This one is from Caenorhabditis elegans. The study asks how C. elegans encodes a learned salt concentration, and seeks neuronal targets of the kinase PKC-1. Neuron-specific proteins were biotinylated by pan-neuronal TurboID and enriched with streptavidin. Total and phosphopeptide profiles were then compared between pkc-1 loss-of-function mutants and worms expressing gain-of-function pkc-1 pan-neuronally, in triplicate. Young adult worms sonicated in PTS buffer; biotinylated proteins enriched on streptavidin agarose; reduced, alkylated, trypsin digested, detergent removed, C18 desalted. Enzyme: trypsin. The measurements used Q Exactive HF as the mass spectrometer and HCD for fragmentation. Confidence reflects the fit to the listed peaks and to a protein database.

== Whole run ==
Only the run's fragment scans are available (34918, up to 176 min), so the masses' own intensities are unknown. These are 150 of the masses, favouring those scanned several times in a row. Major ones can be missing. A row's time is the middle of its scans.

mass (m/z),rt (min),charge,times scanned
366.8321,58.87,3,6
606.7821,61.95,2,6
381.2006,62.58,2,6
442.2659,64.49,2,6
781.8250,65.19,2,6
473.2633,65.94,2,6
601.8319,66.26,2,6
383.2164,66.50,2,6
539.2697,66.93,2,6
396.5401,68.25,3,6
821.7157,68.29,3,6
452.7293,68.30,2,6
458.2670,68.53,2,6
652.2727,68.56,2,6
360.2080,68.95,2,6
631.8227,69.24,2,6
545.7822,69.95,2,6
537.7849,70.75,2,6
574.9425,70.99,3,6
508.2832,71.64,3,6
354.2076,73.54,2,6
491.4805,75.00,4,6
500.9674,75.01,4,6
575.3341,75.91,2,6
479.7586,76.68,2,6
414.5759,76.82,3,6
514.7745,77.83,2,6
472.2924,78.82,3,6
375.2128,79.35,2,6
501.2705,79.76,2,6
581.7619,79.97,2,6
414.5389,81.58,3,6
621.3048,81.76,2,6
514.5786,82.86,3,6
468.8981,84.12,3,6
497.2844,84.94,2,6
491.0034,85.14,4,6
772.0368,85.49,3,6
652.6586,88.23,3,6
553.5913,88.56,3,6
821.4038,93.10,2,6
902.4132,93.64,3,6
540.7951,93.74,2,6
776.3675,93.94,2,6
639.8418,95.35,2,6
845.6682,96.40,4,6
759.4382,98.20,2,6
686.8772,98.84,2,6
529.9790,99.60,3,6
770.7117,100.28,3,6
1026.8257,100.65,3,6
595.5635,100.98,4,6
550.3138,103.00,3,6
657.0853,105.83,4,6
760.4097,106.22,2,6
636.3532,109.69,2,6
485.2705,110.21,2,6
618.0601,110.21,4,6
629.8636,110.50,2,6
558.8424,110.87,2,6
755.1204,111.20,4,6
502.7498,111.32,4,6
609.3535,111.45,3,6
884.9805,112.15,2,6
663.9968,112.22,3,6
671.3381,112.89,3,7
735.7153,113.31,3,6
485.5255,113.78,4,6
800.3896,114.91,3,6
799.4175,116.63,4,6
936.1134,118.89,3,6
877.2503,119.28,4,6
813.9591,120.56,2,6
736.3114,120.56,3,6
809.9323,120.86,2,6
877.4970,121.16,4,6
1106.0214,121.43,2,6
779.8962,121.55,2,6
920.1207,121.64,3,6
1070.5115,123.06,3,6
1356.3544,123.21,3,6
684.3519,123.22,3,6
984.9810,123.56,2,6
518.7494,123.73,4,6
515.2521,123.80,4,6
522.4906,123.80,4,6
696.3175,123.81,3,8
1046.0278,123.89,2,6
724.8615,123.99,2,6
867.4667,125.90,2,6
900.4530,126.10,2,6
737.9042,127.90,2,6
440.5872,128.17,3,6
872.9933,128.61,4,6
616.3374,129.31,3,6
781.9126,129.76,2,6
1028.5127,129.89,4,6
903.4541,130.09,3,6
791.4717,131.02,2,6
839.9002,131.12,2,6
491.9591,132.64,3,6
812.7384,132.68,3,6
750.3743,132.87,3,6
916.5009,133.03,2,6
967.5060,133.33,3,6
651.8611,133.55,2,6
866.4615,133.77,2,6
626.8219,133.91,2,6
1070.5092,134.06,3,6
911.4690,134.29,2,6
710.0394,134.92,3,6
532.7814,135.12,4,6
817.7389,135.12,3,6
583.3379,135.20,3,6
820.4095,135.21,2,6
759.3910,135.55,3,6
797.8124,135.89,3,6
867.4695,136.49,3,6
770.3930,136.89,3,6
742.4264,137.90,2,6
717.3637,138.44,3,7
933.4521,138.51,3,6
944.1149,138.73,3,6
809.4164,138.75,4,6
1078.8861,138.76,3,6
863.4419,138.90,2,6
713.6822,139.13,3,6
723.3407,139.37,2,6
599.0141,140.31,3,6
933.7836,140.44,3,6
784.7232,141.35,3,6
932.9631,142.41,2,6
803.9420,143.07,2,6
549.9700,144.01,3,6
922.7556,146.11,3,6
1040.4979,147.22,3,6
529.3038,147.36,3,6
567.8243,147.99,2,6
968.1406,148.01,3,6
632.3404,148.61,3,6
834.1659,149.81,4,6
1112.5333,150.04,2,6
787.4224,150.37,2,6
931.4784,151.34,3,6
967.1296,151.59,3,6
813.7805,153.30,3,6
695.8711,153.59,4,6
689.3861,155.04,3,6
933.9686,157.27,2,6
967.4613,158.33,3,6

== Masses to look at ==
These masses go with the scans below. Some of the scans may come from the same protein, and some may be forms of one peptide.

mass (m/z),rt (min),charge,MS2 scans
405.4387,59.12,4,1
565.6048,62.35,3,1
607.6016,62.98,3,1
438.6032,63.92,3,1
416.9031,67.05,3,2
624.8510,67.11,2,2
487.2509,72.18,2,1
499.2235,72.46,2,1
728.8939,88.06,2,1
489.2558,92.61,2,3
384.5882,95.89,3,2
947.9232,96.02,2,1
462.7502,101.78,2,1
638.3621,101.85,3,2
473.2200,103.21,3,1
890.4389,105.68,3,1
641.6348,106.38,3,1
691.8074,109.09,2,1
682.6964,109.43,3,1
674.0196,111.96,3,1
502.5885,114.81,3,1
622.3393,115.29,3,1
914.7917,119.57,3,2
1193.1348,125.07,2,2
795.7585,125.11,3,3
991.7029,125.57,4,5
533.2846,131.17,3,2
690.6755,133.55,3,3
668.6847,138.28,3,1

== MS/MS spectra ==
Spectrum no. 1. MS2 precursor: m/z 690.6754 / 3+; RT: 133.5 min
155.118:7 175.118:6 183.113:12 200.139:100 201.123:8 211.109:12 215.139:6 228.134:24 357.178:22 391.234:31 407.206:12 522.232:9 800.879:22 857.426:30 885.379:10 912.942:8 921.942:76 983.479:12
Peak assignments: 175.118 (y1), 407.206 (y3), 522.232 (y4), 885.379 (y7), 800.879 (y13++), 857.426 (y14++), 921.942 (y15++), 228.134 (b2), 357.178 (b3), 912.942 (y15-H2O++), 211.109 (b2-NH3), 200.139 (a2)
Best candidate: NLEIFRPFPASFEDMTR
ID confidence: strong
Source protein: Histone deacetylase 1 (hda-1, O17695)

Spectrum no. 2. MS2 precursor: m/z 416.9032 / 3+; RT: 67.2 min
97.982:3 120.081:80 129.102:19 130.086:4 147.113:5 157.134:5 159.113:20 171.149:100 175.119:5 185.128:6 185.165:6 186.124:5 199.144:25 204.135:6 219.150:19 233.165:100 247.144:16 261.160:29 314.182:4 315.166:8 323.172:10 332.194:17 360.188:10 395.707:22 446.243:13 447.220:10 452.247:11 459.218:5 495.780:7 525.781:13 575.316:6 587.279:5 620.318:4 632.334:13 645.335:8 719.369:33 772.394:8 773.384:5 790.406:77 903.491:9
Peak assignments: 147.113 (y1), 204.135 (y2), 332.194 (y3), 447.220 (y4), 575.316 (y5), 632.334 (y6), 719.369 (y7), 360.188 (y7++), 790.406 (y8), 395.707 (y8++), 903.491 (y9), 452.247 (y9++), 525.781 (y10++), 199.144 (b2), 129.102 (y1-H2O), 130.086 (y1-NH3), 186.124 (y2-H2O), 314.182 (y3-H2O), 315.166 (y3-NH3), 772.394 (y8-H2O), 773.384 (y8-NH3), 171.149 (a2), 157.134 (int. IA-CO), 185.128 (int. IA), 219.150 (int. VF-CO), 233.165 (int. FI-CO), 247.144 (int. VF), 261.160 (int. FI), 120.081 (Imm-F)
Best candidate: VVFIASGKDQGK
ID confidence: very strong
Source protein: Large ribosomal subunit protein eL14 (rpl-14, Q9XVE9)

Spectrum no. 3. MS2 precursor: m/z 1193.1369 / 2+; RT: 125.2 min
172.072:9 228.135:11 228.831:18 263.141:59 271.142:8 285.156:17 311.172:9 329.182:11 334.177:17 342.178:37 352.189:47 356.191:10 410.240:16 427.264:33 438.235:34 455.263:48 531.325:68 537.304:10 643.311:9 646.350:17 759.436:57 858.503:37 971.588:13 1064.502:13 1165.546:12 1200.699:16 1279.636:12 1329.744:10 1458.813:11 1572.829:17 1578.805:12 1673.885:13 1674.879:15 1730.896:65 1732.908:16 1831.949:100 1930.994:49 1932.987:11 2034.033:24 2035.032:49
Peak assignments: 531.325 (y5), 646.350 (y6), 759.436 (y7), 858.503 (y8), 971.588 (y9), 1200.699 (y11), 1572.829 (y14), 1673.885 (y15), 1730.896 (y16), 1831.949 (y17), 1930.994 (y18), 228.135 (b3), 342.178 (b4), 455.263 (b5), 427.264 (y4-NH3), 438.235 (b5-NH3), 537.304 (b6-NH3), 172.072 (int. GN), 271.142 (int. VGN), 285.156 (int. GNI), 1674.879 (y15 isotope)
Best candidate: AVGNIVTGTDEQTQLVLDSGVLR
ID confidence: very strong
Source protein: Importin subunit alpha-3 (ima-3, Q19969)

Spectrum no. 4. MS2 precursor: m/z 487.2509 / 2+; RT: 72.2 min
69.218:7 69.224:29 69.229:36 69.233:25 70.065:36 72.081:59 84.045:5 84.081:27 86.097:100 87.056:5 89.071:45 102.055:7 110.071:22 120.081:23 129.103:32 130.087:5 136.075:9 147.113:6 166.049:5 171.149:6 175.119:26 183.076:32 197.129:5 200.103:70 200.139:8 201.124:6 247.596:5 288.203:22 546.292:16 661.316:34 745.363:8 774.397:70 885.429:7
Peak assignments: 175.119 (y1), 288.203 (y2), 546.292 (y4), 661.316 (y5), 774.397 (y6), 200.103 (b2), 885.429 (y7-NH3), 183.076 (b2-NH3), 84.045 (Imm-E-H2O), 86.097 (Imm-L/I), 102.055 (Imm-E)
Best candidate: AQLDEELR
ID confidence: very strong
Source protein: RRM domain-containing protein (nono-1, B3GWA1)

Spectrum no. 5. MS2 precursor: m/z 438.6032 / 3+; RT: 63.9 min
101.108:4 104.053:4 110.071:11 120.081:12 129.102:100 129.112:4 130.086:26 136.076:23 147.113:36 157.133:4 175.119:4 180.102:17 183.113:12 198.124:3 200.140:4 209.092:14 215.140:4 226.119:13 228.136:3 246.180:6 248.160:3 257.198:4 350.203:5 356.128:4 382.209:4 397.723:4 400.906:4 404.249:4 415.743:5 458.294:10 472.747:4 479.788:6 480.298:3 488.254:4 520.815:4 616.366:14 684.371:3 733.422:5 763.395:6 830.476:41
Peak assignments: 147.113 (y1), 246.180 (y2), 733.422 (y6), 830.476 (y7), 415.743 (y7++), 479.788 (y8++), 400.906 (y10+++), 228.136 (b2), 129.102 (y1-H2O), 130.086 (y1-NH3), 200.140 (a2), 684.371 (int. PPNIYV), 101.108 (Imm-K), 136.076 (Imm-Y)
Best candidate: LNKKPPNIYVK
ID confidence: strong
Source protein: Uncharacterized GTP-binding protein C02F5.3 (C02F5.3, P34280)

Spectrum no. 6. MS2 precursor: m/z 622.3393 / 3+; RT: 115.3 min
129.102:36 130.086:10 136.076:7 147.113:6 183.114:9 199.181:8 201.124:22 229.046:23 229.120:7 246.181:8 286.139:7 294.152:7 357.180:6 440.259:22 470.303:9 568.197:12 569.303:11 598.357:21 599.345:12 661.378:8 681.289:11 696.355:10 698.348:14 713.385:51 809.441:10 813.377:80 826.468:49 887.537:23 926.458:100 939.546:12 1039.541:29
Peak assignments: 147.113 (y1), 246.181 (y2), 440.259 (y4), 569.303 (y5), 698.348 (y6), 813.377 (y7), 926.458 (y8), 1039.541 (y9), 229.120 (b2), 470.303 (b4), 599.345 (b5), 713.385 (b6), 826.468 (b7), 939.546 (b8), 129.102 (y1-H2O), 130.086 (y1-NH3), 696.355 (b6-NH3), 809.441 (b7-NH3), 201.124 (a2), 357.180 (int. LEN)
Best candidate: DLKLENILLDEEGHVK
ID confidence: very strong
Source protein: Putative ribosomal protein S6 kinase alpha-2 (rskn-2, Q18846)

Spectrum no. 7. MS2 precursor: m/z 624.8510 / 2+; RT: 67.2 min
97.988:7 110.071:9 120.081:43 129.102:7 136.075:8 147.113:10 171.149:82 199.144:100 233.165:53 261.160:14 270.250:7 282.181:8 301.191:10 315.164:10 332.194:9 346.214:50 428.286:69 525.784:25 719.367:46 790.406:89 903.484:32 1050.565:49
Same neutral mass as scan 2, in a different charge state and at about the same time. Shared peaks include scan 2's b2, y1, y3, y7, y8, y9 and y10++.
Peak assignments: 147.113 (y1), 332.194 (y3), 719.367 (y7), 790.406 (y8), 903.484 (y9), 1050.565 (y10), 525.784 (y10++), 199.144 (b2), 346.214 (b3), 129.102 (y1-H2O), 315.164 (y3-NH3), 171.149 (a2), 233.165 (int. FI-CO), 261.160 (int. FI), 120.081 (Imm-F)
Best candidate: VVFIASGKDQGK
ID confidence: very strong
Source protein: Large ribosomal subunit protein eL14 (rpl-14, Q9XVE9)

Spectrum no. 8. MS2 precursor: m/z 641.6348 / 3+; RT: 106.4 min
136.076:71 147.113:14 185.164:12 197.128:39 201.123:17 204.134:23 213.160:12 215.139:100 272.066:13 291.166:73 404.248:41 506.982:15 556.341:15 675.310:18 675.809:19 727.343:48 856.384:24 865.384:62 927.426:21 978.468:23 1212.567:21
Peak assignments: 147.113 (y1), 204.134 (y2), 291.166 (y3), 404.248 (y4), 727.343 (y6), 856.384 (y7), 927.426 (y8), 675.310 (y12++), 865.384 (b8-H2O), 978.468 (b9-H2O), 215.139 (a2), 201.123 (int. LS), 136.076 (Imm-Y), 675.809 (y12++ isotope)
Best candidate: ELFSPHGDIAEC[Carbamidomethyl]YLSGK
ID confidence: very strong
Source protein: RRM domain-containing protein (nono-1, B3GWA1)

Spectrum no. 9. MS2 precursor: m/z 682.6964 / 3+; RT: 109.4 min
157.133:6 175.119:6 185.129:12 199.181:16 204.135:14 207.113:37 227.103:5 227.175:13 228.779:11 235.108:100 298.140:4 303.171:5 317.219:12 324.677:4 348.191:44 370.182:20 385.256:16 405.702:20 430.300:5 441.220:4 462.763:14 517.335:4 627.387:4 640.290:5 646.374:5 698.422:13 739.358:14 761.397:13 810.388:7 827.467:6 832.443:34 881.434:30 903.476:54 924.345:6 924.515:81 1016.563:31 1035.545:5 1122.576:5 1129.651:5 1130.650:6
Peak assignments: 175.119 (y1), 385.256 (y3), 627.387 (y5), 698.422 (y6), 827.467 (y7), 924.515 (y8), 462.763 (y8++), 640.290 (b6), 739.358 (b7), 370.182 (b7++), 810.388 (b8), 405.702 (b8++), 881.434 (b9), 441.220 (b9++), 1122.576 (b11), 1035.545 (y9-NH3), 298.140 (int. PEA)
Best candidate: HGTALC[Carbamidomethyl]VAALQPEAIEPLR
ID confidence: very strong
Source protein: Small ribosomal subunit protein uS9m (mrps-9, P34388)

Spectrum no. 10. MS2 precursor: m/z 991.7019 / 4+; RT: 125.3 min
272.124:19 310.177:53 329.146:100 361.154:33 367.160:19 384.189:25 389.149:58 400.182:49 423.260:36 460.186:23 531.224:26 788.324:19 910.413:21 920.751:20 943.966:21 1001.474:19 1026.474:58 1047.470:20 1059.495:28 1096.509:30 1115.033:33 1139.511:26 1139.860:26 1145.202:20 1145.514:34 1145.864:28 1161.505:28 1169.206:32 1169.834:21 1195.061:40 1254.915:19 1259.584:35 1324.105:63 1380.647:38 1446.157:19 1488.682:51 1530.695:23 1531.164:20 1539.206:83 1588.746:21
Peak assignments: 310.177 (y2), 423.260 (y3), 910.413 (y7), 1047.470 (y8), 1161.505 (y9), 943.966 (y15++), 1001.474 (y16++), 1115.033 (y19++), 1195.061 (y20++), 1259.584 (y21++), 1324.105 (y22++), 1380.647 (y23++), 1488.682 (y25++), 1539.206 (y26++), 1026.474 (y26+++), 1588.746 (y27++), 1059.495 (y27+++), 1145.202 (y29+++), 389.149 (b4), 460.186 (b5), 531.224 (b6), 788.324 (b8), 1530.695 (y26-NH3++), 361.154 (a4), 272.124 (int. EAA), 329.146 (int. AEQ), 400.182 (int. AAEQ)
Best candidate: MAGEAAEQVTSEIEEC[Carbamidomethyl]GGLDKIENLQNHENEDIYK
ID confidence: very strong
Source protein: Importin subunit alpha-3 (ima-3, Q19969)

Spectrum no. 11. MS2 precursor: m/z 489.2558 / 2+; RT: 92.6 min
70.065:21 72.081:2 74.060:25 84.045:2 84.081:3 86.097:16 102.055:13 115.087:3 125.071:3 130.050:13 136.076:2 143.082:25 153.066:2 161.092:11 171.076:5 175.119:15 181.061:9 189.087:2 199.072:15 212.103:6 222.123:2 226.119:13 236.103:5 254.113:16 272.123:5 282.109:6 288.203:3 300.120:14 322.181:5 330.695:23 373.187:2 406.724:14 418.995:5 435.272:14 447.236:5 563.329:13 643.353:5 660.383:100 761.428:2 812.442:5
Peak assignments: 175.119 (y1), 288.203 (y2), 435.272 (y3), 563.329 (y4), 660.383 (y5), 330.695 (y5++), 761.428 (y6), 130.050 (b1), 643.353 (y5-NH3), 322.181 (y5-NH3++), 199.072 (b2-H2O), 300.120 (b3-H2O), 102.055 (a1), 189.087 (a2), 226.119 (int. PQ), 373.187 (int. PQF), 70.065 (Imm-P), 74.060 (Imm-T), 84.045 (Imm-Q-NH3), 86.097 (Imm-L/I)
Best candidate: [Acetyl]-SSTPQFLR
ID confidence: very strong
Source protein: Galectin (lec-1, O45904)

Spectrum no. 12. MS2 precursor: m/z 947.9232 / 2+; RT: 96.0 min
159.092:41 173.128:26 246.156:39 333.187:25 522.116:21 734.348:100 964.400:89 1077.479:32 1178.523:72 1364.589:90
Peak assignments: 246.156 (y2), 333.187 (y3), 964.400 (y9), 1077.479 (y10), 1178.523 (y11), 1364.589 (y13), 173.128 (a2), 159.092 (Imm-W)
Best candidate: SLGSWGETIDESNADSAR
ID confidence: strong
Source protein: 2-hydroxyacyl-CoA lyase 2 (T26C12.1, O61856)

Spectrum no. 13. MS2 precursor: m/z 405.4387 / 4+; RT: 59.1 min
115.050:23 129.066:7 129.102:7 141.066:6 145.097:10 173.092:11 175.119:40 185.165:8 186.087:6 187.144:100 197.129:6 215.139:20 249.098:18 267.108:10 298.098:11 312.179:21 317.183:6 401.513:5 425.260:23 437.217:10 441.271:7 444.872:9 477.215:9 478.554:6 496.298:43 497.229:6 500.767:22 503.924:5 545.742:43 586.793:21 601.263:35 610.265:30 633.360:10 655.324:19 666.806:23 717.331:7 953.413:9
Peak assignments: 175.119 (y1), 312.179 (y2), 425.260 (y3), 496.298 (y4), 633.360 (y5), 317.183 (y5++), 953.413 (y7), 477.215 (y7++), 545.742 (y8++), 610.265 (y9++), 666.806 (y10++), 444.872 (y10+++), 717.331 (y11++), 478.554 (y11+++), 115.050 (b2), 186.087 (b3), 601.263 (y9-H2O++), 129.066 (int. GA), 145.097 (int. AT-CO), 173.092 (int. AT), 187.144 (int. TI-CO), 197.129 (int. TI-H2O), 215.139 (int. TI), 249.098 (int. EH-H2O), 267.108 (int. EH), 298.098 (int. HC[Carbamidomethyl])
Best candidate: GGATIEHC[Carbamidomethyl]C[Carbamidomethyl]HALHR
ID confidence: very strong
Source protein: Uncharacterized GTP-binding protein C02F5.3 (C02F5.3, P34280)

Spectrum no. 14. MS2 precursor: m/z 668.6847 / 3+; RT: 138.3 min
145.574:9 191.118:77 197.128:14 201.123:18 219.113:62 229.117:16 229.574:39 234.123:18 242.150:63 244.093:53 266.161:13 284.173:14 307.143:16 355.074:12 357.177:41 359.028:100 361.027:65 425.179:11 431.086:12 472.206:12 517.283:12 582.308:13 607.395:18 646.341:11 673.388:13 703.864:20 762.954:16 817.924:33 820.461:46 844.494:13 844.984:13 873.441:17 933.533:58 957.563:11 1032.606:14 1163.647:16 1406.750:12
Peak assignments: 307.143 (y2), 517.283 (y4), 673.388 (y5), 820.461 (y6), 933.533 (y7), 1032.606 (y8), 1163.647 (y9), 1406.750 (y11), 703.864 (y11++), 817.924 (y13++), 242.150 (b3), 873.441 (y14-NH3++), 357.177 (int. LQD), 472.206 (int. QDID)
Best candidate: GALQDIDQMVLFRPLC[Carbamidomethyl]K
ID confidence: very strong
Source protein: 2-hydroxyacyl-CoA lyase 2 (T26C12.1, O61856)

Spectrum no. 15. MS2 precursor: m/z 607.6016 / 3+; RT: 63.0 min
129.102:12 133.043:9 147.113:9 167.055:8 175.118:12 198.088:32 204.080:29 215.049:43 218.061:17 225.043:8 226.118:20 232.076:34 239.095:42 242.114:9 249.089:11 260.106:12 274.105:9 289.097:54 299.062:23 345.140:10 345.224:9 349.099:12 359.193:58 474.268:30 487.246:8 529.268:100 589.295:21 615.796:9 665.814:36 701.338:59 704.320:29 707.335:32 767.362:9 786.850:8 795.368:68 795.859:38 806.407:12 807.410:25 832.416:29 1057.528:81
Peak assignments: 175.118 (y1), 345.224 (y3), 474.268 (y4), 589.295 (y5), 704.320 (y6), 832.416 (y7), 1057.528 (y9), 529.268 (y9++), 665.814 (y12++), 701.338 (y13++), 795.368 (y15++), 232.076 (b2), 289.097 (b3), 786.850 (y15-NH3++), 204.080 (a2), 218.061 (int. C[Carbamidomethyl]G), 226.118 (int. PQ), 260.106 (int. GMA), 274.105 (int. TGD), 345.140 (int. ATGD), 349.099 (int. C[Carbamidomethyl]GM), 133.043 (Imm-C(cam))
Best candidate: AC[Carbamidomethyl]GMATGDPQKDDEAVR
ID confidence: very strong
Source protein: BZIP domain-containing protein (gei-4, H2L0F6)

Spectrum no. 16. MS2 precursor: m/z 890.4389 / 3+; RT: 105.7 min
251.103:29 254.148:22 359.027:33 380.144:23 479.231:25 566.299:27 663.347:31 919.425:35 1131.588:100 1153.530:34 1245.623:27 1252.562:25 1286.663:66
Peak assignments: 479.231 (y4), 663.347 (y6), 1131.588 (y11), 566.299 (y11++), 1245.623 (y12), 919.425 (b8), 1153.530 (b10)
Best candidate: LYGHGYEVYAVTANPTGNVLATAC[Carbamidomethyl]K
ID confidence: strong
Source protein: Elongator complex protein 2 (elpc-2, Q9NEW7)

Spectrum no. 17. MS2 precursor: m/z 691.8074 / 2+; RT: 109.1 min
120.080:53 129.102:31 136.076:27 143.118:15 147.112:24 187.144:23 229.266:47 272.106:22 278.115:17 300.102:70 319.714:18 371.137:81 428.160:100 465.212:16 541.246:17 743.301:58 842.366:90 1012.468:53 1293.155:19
Peak assignments: 147.112 (y1), 465.212 (y4), 743.301 (y6), 842.366 (y7), 1012.468 (y9), 300.102 (b3), 371.137 (b4), 428.160 (b5), 541.246 (b6), 129.102 (y1-H2O), 272.106 (a3), 136.076 (Imm-Y)
Best candidate: C[Pyro-carbamidomethyl]GVAGLVDYC[Carbamidomethyl]ASK
ID confidence: moderate
Source protein: Protein dhs-3 (dhs-3, A5JYX5), if the peptide is right

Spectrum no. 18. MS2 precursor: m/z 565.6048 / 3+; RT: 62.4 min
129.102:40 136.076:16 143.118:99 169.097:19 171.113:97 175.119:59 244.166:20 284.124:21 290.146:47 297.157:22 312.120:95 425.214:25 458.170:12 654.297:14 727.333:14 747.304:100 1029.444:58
Peak assignments: 175.119 (y1), 1029.444 (y9), 727.333 (y13++), 171.113 (b2), 143.118 (a2), 169.097 (int. AP), 297.157 (int. PAQ), 425.214 (int. PAQQ), 136.076 (Imm-Y)
Best candidate: GIAPAQQPYDNNGGHR
ID confidence: strong
Source protein: RRM domain-containing protein (nono-1, B3GWA1)

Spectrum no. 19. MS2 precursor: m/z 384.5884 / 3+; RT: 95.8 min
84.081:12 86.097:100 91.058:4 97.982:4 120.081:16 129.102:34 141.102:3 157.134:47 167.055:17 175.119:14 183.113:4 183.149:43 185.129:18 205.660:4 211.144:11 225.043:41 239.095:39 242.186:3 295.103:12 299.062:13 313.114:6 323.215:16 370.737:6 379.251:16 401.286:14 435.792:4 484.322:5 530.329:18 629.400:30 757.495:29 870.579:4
Peak assignments: 175.119 (y1), 401.286 (y3), 530.329 (y4), 629.400 (y5), 757.495 (y6), 379.251 (y6++), 870.579 (y7), 435.792 (y7++), 484.322 (y8++), 323.215 (y8+++), 185.129 (b2), 370.737 (y6-NH3++), 157.134 (a2), 183.149 (int. PI-CO), 211.144 (int. PI), 242.186 (int. IK), 84.081 (Imm-K-NH3), 86.097 (Imm-L/I)
Best candidate: LAPIKVEILR
ID confidence: very strong
Source protein: Prolyl 4-hydroxylase subunit alpha-2 (phy-2, Q20065)

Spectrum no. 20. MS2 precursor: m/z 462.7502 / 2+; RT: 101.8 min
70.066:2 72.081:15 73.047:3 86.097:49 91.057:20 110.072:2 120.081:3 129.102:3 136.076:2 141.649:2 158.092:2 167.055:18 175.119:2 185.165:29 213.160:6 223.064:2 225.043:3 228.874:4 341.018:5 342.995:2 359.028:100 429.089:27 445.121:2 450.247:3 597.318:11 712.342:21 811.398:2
Peak assignments: 175.119 (y1), 450.247 (y4), 597.318 (y5), 712.342 (y6), 213.160 (b2), 158.092 (y1-NH3), 185.165 (a2), 72.081 (Imm-V), 86.097 (Imm-L/I), 120.081 (Imm-F)
Best candidate: LVDFGFAR
ID confidence: very strong
Source protein: Putative ribosomal protein S6 kinase alpha-2 (rskn-2, Q18846)

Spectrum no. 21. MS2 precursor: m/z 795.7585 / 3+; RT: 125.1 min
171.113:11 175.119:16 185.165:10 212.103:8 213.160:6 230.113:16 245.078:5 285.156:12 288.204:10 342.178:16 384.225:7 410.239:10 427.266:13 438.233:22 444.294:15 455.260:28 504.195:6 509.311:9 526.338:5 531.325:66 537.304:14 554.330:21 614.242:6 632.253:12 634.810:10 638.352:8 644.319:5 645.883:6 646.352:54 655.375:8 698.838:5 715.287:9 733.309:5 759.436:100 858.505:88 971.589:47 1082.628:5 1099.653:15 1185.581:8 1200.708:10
The same neutral mass as scan 3, at another charge and at about the same time. Recurring here: scan 3's b4, b5, y5, y6, y7, y8 and y9.
Peak assignments: 175.119 (y1), 288.204 (y2), 444.294 (y4), 531.325 (y5), 646.352 (y6), 759.436 (y7), 858.505 (y8), 971.589 (y9), 1099.653 (y10), 171.113 (b2), 342.178 (b4), 455.260 (b5), 554.330 (b6), 655.375 (b7), 1185.581 (b12), 427.266 (y4-NH3), 1082.628 (y10-NH3), 438.233 (b5-NH3), 537.304 (b6-NH3), 638.352 (b7-NH3), 526.338 (a6), 185.165 (int. IV-CO), 212.103 (int. QT-H2O), 213.160 (int. IV), 230.113 (int. QT), 245.078 (int. DE), 285.156 (int. GNI), 384.225 (int. VGNI)
Best candidate: AVGNIVTGTDEQTQLVLDSGVLR
ID confidence: very strong
Source protein: Importin subunit alpha-3 (ima-3, Q19969)

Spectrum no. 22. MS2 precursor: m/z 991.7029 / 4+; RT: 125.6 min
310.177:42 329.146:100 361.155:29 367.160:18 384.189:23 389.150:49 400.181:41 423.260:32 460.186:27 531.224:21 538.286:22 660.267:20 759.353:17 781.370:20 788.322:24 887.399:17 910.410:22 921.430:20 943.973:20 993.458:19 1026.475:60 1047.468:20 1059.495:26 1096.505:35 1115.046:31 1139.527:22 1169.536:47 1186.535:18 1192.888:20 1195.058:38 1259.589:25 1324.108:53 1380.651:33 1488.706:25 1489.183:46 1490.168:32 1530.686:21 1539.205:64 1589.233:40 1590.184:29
The same precursor as scan 10 and at about the same time. The peaks in common include scan 10's y20++, y21++, y22++, y23++, y25++, y26++, y26+++ and y27+++.
Peak assignments: 310.177 (y2), 423.260 (y3), 538.286 (y4), 781.370 (y6), 910.410 (y7), 1047.468 (y8), 943.973 (y15++), 1115.046 (y19++), 1195.058 (y20++), 1259.589 (y21++), 1324.108 (y22++), 1380.651 (y23++), 1488.706 (y25++), 1539.205 (y26++), 1026.475 (y26+++), 1059.495 (y27+++), 389.150 (b4), 460.186 (b5), 531.224 (b6), 660.267 (b7), 788.322 (b8), 887.399 (b9), 1186.535 (y20-NH3++), 1530.686 (y26-NH3++), 361.155 (a4), 329.146 (int. AEQ), 400.181 (int. AAEQ)
Best candidate: MAGEAAEQVTSEIEEC[Carbamidomethyl]GGLDKIENLQNHENEDIYK
ID confidence: very strong
Source protein: Importin subunit alpha-3 (ima-3, Q19969)

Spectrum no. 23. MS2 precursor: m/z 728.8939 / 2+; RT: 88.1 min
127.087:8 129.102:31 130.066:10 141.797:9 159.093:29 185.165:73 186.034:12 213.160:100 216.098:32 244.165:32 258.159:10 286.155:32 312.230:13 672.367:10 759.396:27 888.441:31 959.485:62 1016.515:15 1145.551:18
Peak assignments: 244.165 (y2), 672.367 (y7), 759.396 (y8), 888.441 (y9), 959.485 (y10), 1145.551 (y11), 213.160 (b2), 312.230 (b3), 129.102 (y1-H2O), 185.165 (a2), 216.098 (int. SAG), 258.159 (int. VW-CO), 286.155 (int. VW), 159.093 (Imm-W)
Best candidate: VIVWAESAGQTAPK
ID confidence: very strong
Source protein: Elongator complex protein 2 (elpc-2, Q9NEW7)

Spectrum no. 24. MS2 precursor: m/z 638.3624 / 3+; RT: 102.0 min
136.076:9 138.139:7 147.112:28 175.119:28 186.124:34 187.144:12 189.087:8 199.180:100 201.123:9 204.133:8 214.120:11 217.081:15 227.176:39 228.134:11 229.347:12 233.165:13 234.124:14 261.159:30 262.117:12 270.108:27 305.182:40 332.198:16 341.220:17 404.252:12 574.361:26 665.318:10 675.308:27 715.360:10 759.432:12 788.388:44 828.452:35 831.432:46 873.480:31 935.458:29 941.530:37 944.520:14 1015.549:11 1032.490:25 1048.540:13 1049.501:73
Peak assignments: 147.112 (y1), 204.133 (y2), 305.182 (y3), 404.252 (y4), 574.361 (y6), 759.432 (y8), 873.480 (y9), 217.081 (b2), 715.360 (b7), 828.452 (b8), 941.530 (b9), 186.124 (y2-H2O), 189.087 (a2), 341.220 (int. AGIV)
Best candidate: SEVGKVDILVNNAGIVTGK
ID confidence: very strong
Source protein: Protein dhs-3 (dhs-3, A5JYX5)
Probable co-eluting peptide: FLALGTVDNAVR (2+), giving 175.119 (y1), 261.159 (b2), 332.198 (b3), 831.432 (y8), 944.520 (y9), 1015.549 (y10)

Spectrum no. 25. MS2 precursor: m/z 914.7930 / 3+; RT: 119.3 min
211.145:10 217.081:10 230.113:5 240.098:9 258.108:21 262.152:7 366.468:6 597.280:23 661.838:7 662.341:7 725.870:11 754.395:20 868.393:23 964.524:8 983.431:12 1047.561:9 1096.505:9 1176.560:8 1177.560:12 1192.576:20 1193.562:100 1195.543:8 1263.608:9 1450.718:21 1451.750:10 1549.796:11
Peak assignments: no assignments
Best candidate: unidentified

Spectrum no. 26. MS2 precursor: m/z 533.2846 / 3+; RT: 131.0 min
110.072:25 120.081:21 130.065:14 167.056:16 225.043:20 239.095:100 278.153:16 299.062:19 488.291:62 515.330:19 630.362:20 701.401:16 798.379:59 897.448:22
Peak assignments: 278.153 (y2), 488.291 (y4), 630.362 (y6), 701.401 (y7), 798.379 (b7), 897.448 (b8), 110.072 (Imm-H), 120.081 (Imm-F)
Best candidate: DGFHLLDVAAAPLMK
ID confidence: strong
Source protein: Putative ribosomal protein S6 kinase alpha-2 (rskn-2, Q18846)

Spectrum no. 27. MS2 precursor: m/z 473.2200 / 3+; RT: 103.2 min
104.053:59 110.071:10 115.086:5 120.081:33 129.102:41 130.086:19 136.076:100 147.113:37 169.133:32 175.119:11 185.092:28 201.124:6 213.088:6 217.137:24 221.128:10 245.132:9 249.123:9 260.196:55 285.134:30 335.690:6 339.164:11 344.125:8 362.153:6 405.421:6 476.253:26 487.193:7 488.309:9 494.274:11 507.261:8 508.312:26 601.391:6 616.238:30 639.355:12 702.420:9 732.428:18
Peak assignments: 147.113 (y1), 260.196 (y2), 508.312 (y4), 639.355 (y5), 285.134 (b2), 487.193 (b4), 616.238 (b5), 129.102 (y1-H2O), 130.086 (y1-NH3), 221.128 (int. TF-CO), 249.123 (int. TF), 104.053 (Imm-M), 110.071 (Imm-H), 120.081 (Imm-F), 136.076 (Imm-Y)
Best candidate: FHSDEYMTFLK
ID confidence: very strong
Source protein: Histone deacetylase 1 (hda-1, O17695)

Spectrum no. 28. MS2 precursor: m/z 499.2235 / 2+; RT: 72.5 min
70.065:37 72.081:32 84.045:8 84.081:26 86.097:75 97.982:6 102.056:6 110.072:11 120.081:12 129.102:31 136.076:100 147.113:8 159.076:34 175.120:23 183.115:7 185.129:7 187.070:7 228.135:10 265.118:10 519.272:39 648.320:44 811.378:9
Peak assignments: 175.120 (y1), 519.272 (y4), 648.320 (y5), 811.378 (y6), 187.070 (b2), 159.076 (a2), 185.129 (int. AL), 84.045 (Imm-E-H2O), 86.097 (Imm-L/I), 102.056 (Imm-E), 136.076 (Imm-Y)
Best candidate: DAYEALC[Carbamidomethyl]R
ID confidence: very strong
Source protein: Prolyl 4-hydroxylase subunit alpha-2 (phy-2, Q20065)

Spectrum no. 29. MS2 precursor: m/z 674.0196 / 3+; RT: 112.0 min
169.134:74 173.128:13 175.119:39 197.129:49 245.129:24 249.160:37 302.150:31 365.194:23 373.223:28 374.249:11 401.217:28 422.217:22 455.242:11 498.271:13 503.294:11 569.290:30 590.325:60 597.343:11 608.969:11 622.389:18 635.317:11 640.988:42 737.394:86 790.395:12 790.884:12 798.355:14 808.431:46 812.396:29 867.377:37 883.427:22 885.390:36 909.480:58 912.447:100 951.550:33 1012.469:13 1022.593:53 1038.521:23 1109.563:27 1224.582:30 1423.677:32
Peak assignments: 622.389 (y5), 951.550 (y8), 1022.593 (y9), 365.194 (b4), 422.217 (b5), 569.290 (b6), 798.355 (b8), 885.390 (b9), 503.294 (y9-NH3++), 867.377 (b9-H2O)
Best candidate: HGAVGFNDSLASELYALKK
ID confidence: strong
Source protein: Protein dhs-3 (dhs-3, A5JYX5)
Probable co-eluting peptide: VPPFGVAQDAETAFSEAKR (3+), giving 175.119 (y1), 197.129 (b2), 374.249 (y3), 498.271 (b5), 590.325 (y5), 597.343 (b6), 737.394 (y6), 808.431 (y7), 909.480 (y8), 1038.521 (y9), 1109.563 (y10), 1224.582 (y11), 1423.677 (y13)

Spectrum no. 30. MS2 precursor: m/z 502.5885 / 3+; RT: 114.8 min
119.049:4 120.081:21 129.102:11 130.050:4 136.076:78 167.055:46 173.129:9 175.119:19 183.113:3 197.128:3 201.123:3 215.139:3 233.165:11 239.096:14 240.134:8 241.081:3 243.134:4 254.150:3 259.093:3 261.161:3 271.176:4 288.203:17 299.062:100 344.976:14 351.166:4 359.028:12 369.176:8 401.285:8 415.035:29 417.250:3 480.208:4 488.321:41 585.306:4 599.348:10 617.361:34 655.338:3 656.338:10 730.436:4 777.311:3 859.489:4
Peak assignments: 175.119 (y1), 288.203 (y2), 401.285 (y3), 488.321 (y4), 617.361 (y5), 859.489 (y7), 271.176 (y2-NH3), 599.348 (y5-H2O), 240.134 (b2-H2O), 369.176 (b3-H2O)
Best candidate: EKEMEELESILR
ID confidence: very strong
Source protein: BZIP domain-containing protein (gei-4, H2L0F6)

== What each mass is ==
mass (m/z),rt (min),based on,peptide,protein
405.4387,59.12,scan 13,GGATIEHC[Carbamidomethyl]C[Carbamidomethyl]HALHR,C02F5.3
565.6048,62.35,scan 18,GIAPAQQPYDNNGGHR,nono-1
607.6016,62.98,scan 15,AC[Carbamidomethyl]GMATGDPQKDDEAVR,gei-4
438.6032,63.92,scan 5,LNKKPPNIYVK,C02F5.3
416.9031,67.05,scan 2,VVFIASGKDQGK,rpl-14
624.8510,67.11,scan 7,VVFIASGKDQGK,rpl-14
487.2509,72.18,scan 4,AQLDEELR,nono-1
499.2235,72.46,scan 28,DAYEALC[Carbamidomethyl]R,phy-2
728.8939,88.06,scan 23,VIVWAESAGQTAPK,elpc-2
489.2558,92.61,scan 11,[Acetyl]-SSTPQFLR,lec-1
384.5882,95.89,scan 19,LAPIKVEILR,phy-2
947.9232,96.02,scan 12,SLGSWGETIDESNADSAR,T26C12.1
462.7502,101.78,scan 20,LVDFGFAR,rskn-2
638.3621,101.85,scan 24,SEVGKVDILVNNAGIVTGK,dhs-3
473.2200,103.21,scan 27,FHSDEYMTFLK,hda-1
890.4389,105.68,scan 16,LYGHGYEVYAVTANPTGNVLATAC[Carbamidomethyl]K,elpc-2
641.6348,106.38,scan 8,ELFSPHGDIAEC[Carbamidomethyl]YLSGK,nono-1
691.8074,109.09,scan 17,C[Pyro-carbamidomethyl]GVAGLVDYC[Carbamidomethyl]ASK (uncertain),"dhs-3, if the peptide is right"
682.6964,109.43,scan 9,HGTALC[Carbamidomethyl]VAALQPEAIEPLR,mrps-9
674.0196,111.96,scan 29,HGAVGFNDSLASELYALKK,dhs-3
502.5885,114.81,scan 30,EKEMEELESILR,gei-4
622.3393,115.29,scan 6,DLKLENILLDEEGHVK,rskn-2
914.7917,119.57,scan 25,unlabelled,-
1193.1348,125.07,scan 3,AVGNIVTGTDEQTQLVLDSGVLR,ima-3
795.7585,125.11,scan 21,AVGNIVTGTDEQTQLVLDSGVLR,ima-3
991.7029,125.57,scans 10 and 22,MAGEAAEQVTSEIEEC[Carbamidomethyl]GGLDKIENLQNHENEDIYK,ima-3
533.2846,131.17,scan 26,DGFHLLDVAAAPLMK,rskn-2
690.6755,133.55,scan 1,NLEIFRPFPASFEDMTR,hda-1
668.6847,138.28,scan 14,GALQDIDQMVLFRPLC[Carbamidomethyl]K,T26C12.1

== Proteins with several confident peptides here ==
- Scans 1 and 27: 2 peptides of Histone deacetylase 1 (hda-1, O17695). These scans cover residues 54-81 of its 461 residues.
- Scans 3, 10, 21 and 22: 2 peptides of Importin subunit alpha-3 (ima-3, Q19969). These scans cover residues 300-322 and 434-468 of its 514 residues.
- Scans 4, 8 and 18: 3 peptides of RRM domain-containing protein (nono-1, B3GWA1). These scans cover residues 63-78, 134-150 and 324-331 of its 562 residues.
- Scans 5 and 13: 2 peptides of Uncharacterized GTP-binding protein C02F5.3 (C02F5.3, P34280). These scans cover residues 170-180 and 313-326 of its 366 residues.
- Scans 6, 20 and 26: 3 peptides of Putative ribosomal protein S6 kinase alpha-2 (rskn-2, Q18846). These scans cover residues 145-160, 519-526 and 690-704 of its 772 residues.
- Scans 12 and 14: 2 peptides of 2-hydroxyacyl-CoA lyase 2 (T26C12.1, O61856). These scans cover residues 162-178 and 588-605 of its 640 residues.
- Scans 15 and 30: 2 peptides of BZIP domain-containing protein (gei-4, H2L0F6). These scans cover residues 186-197 and 258-274 of its 568 residues.
- Scans 16 and 23: 2 peptides of Elongator complex protein 2 (elpc-2, Q9NEW7). These scans cover residues 557-581 and 681-694 of its 778 residues.
- Scans 19 and 28: 2 peptides of Prolyl 4-hydroxylase subunit alpha-2 (phy-2, Q20065). These scans cover residues 279-286 and 313-322 of its 539 residues.
- Scans 24 and 29: 2 peptides of Protein dhs-3 (dhs-3, A5JYX5). These scans cover residues 114-132 and 195-213 of its 309 residues. Scan 17 may belong here too.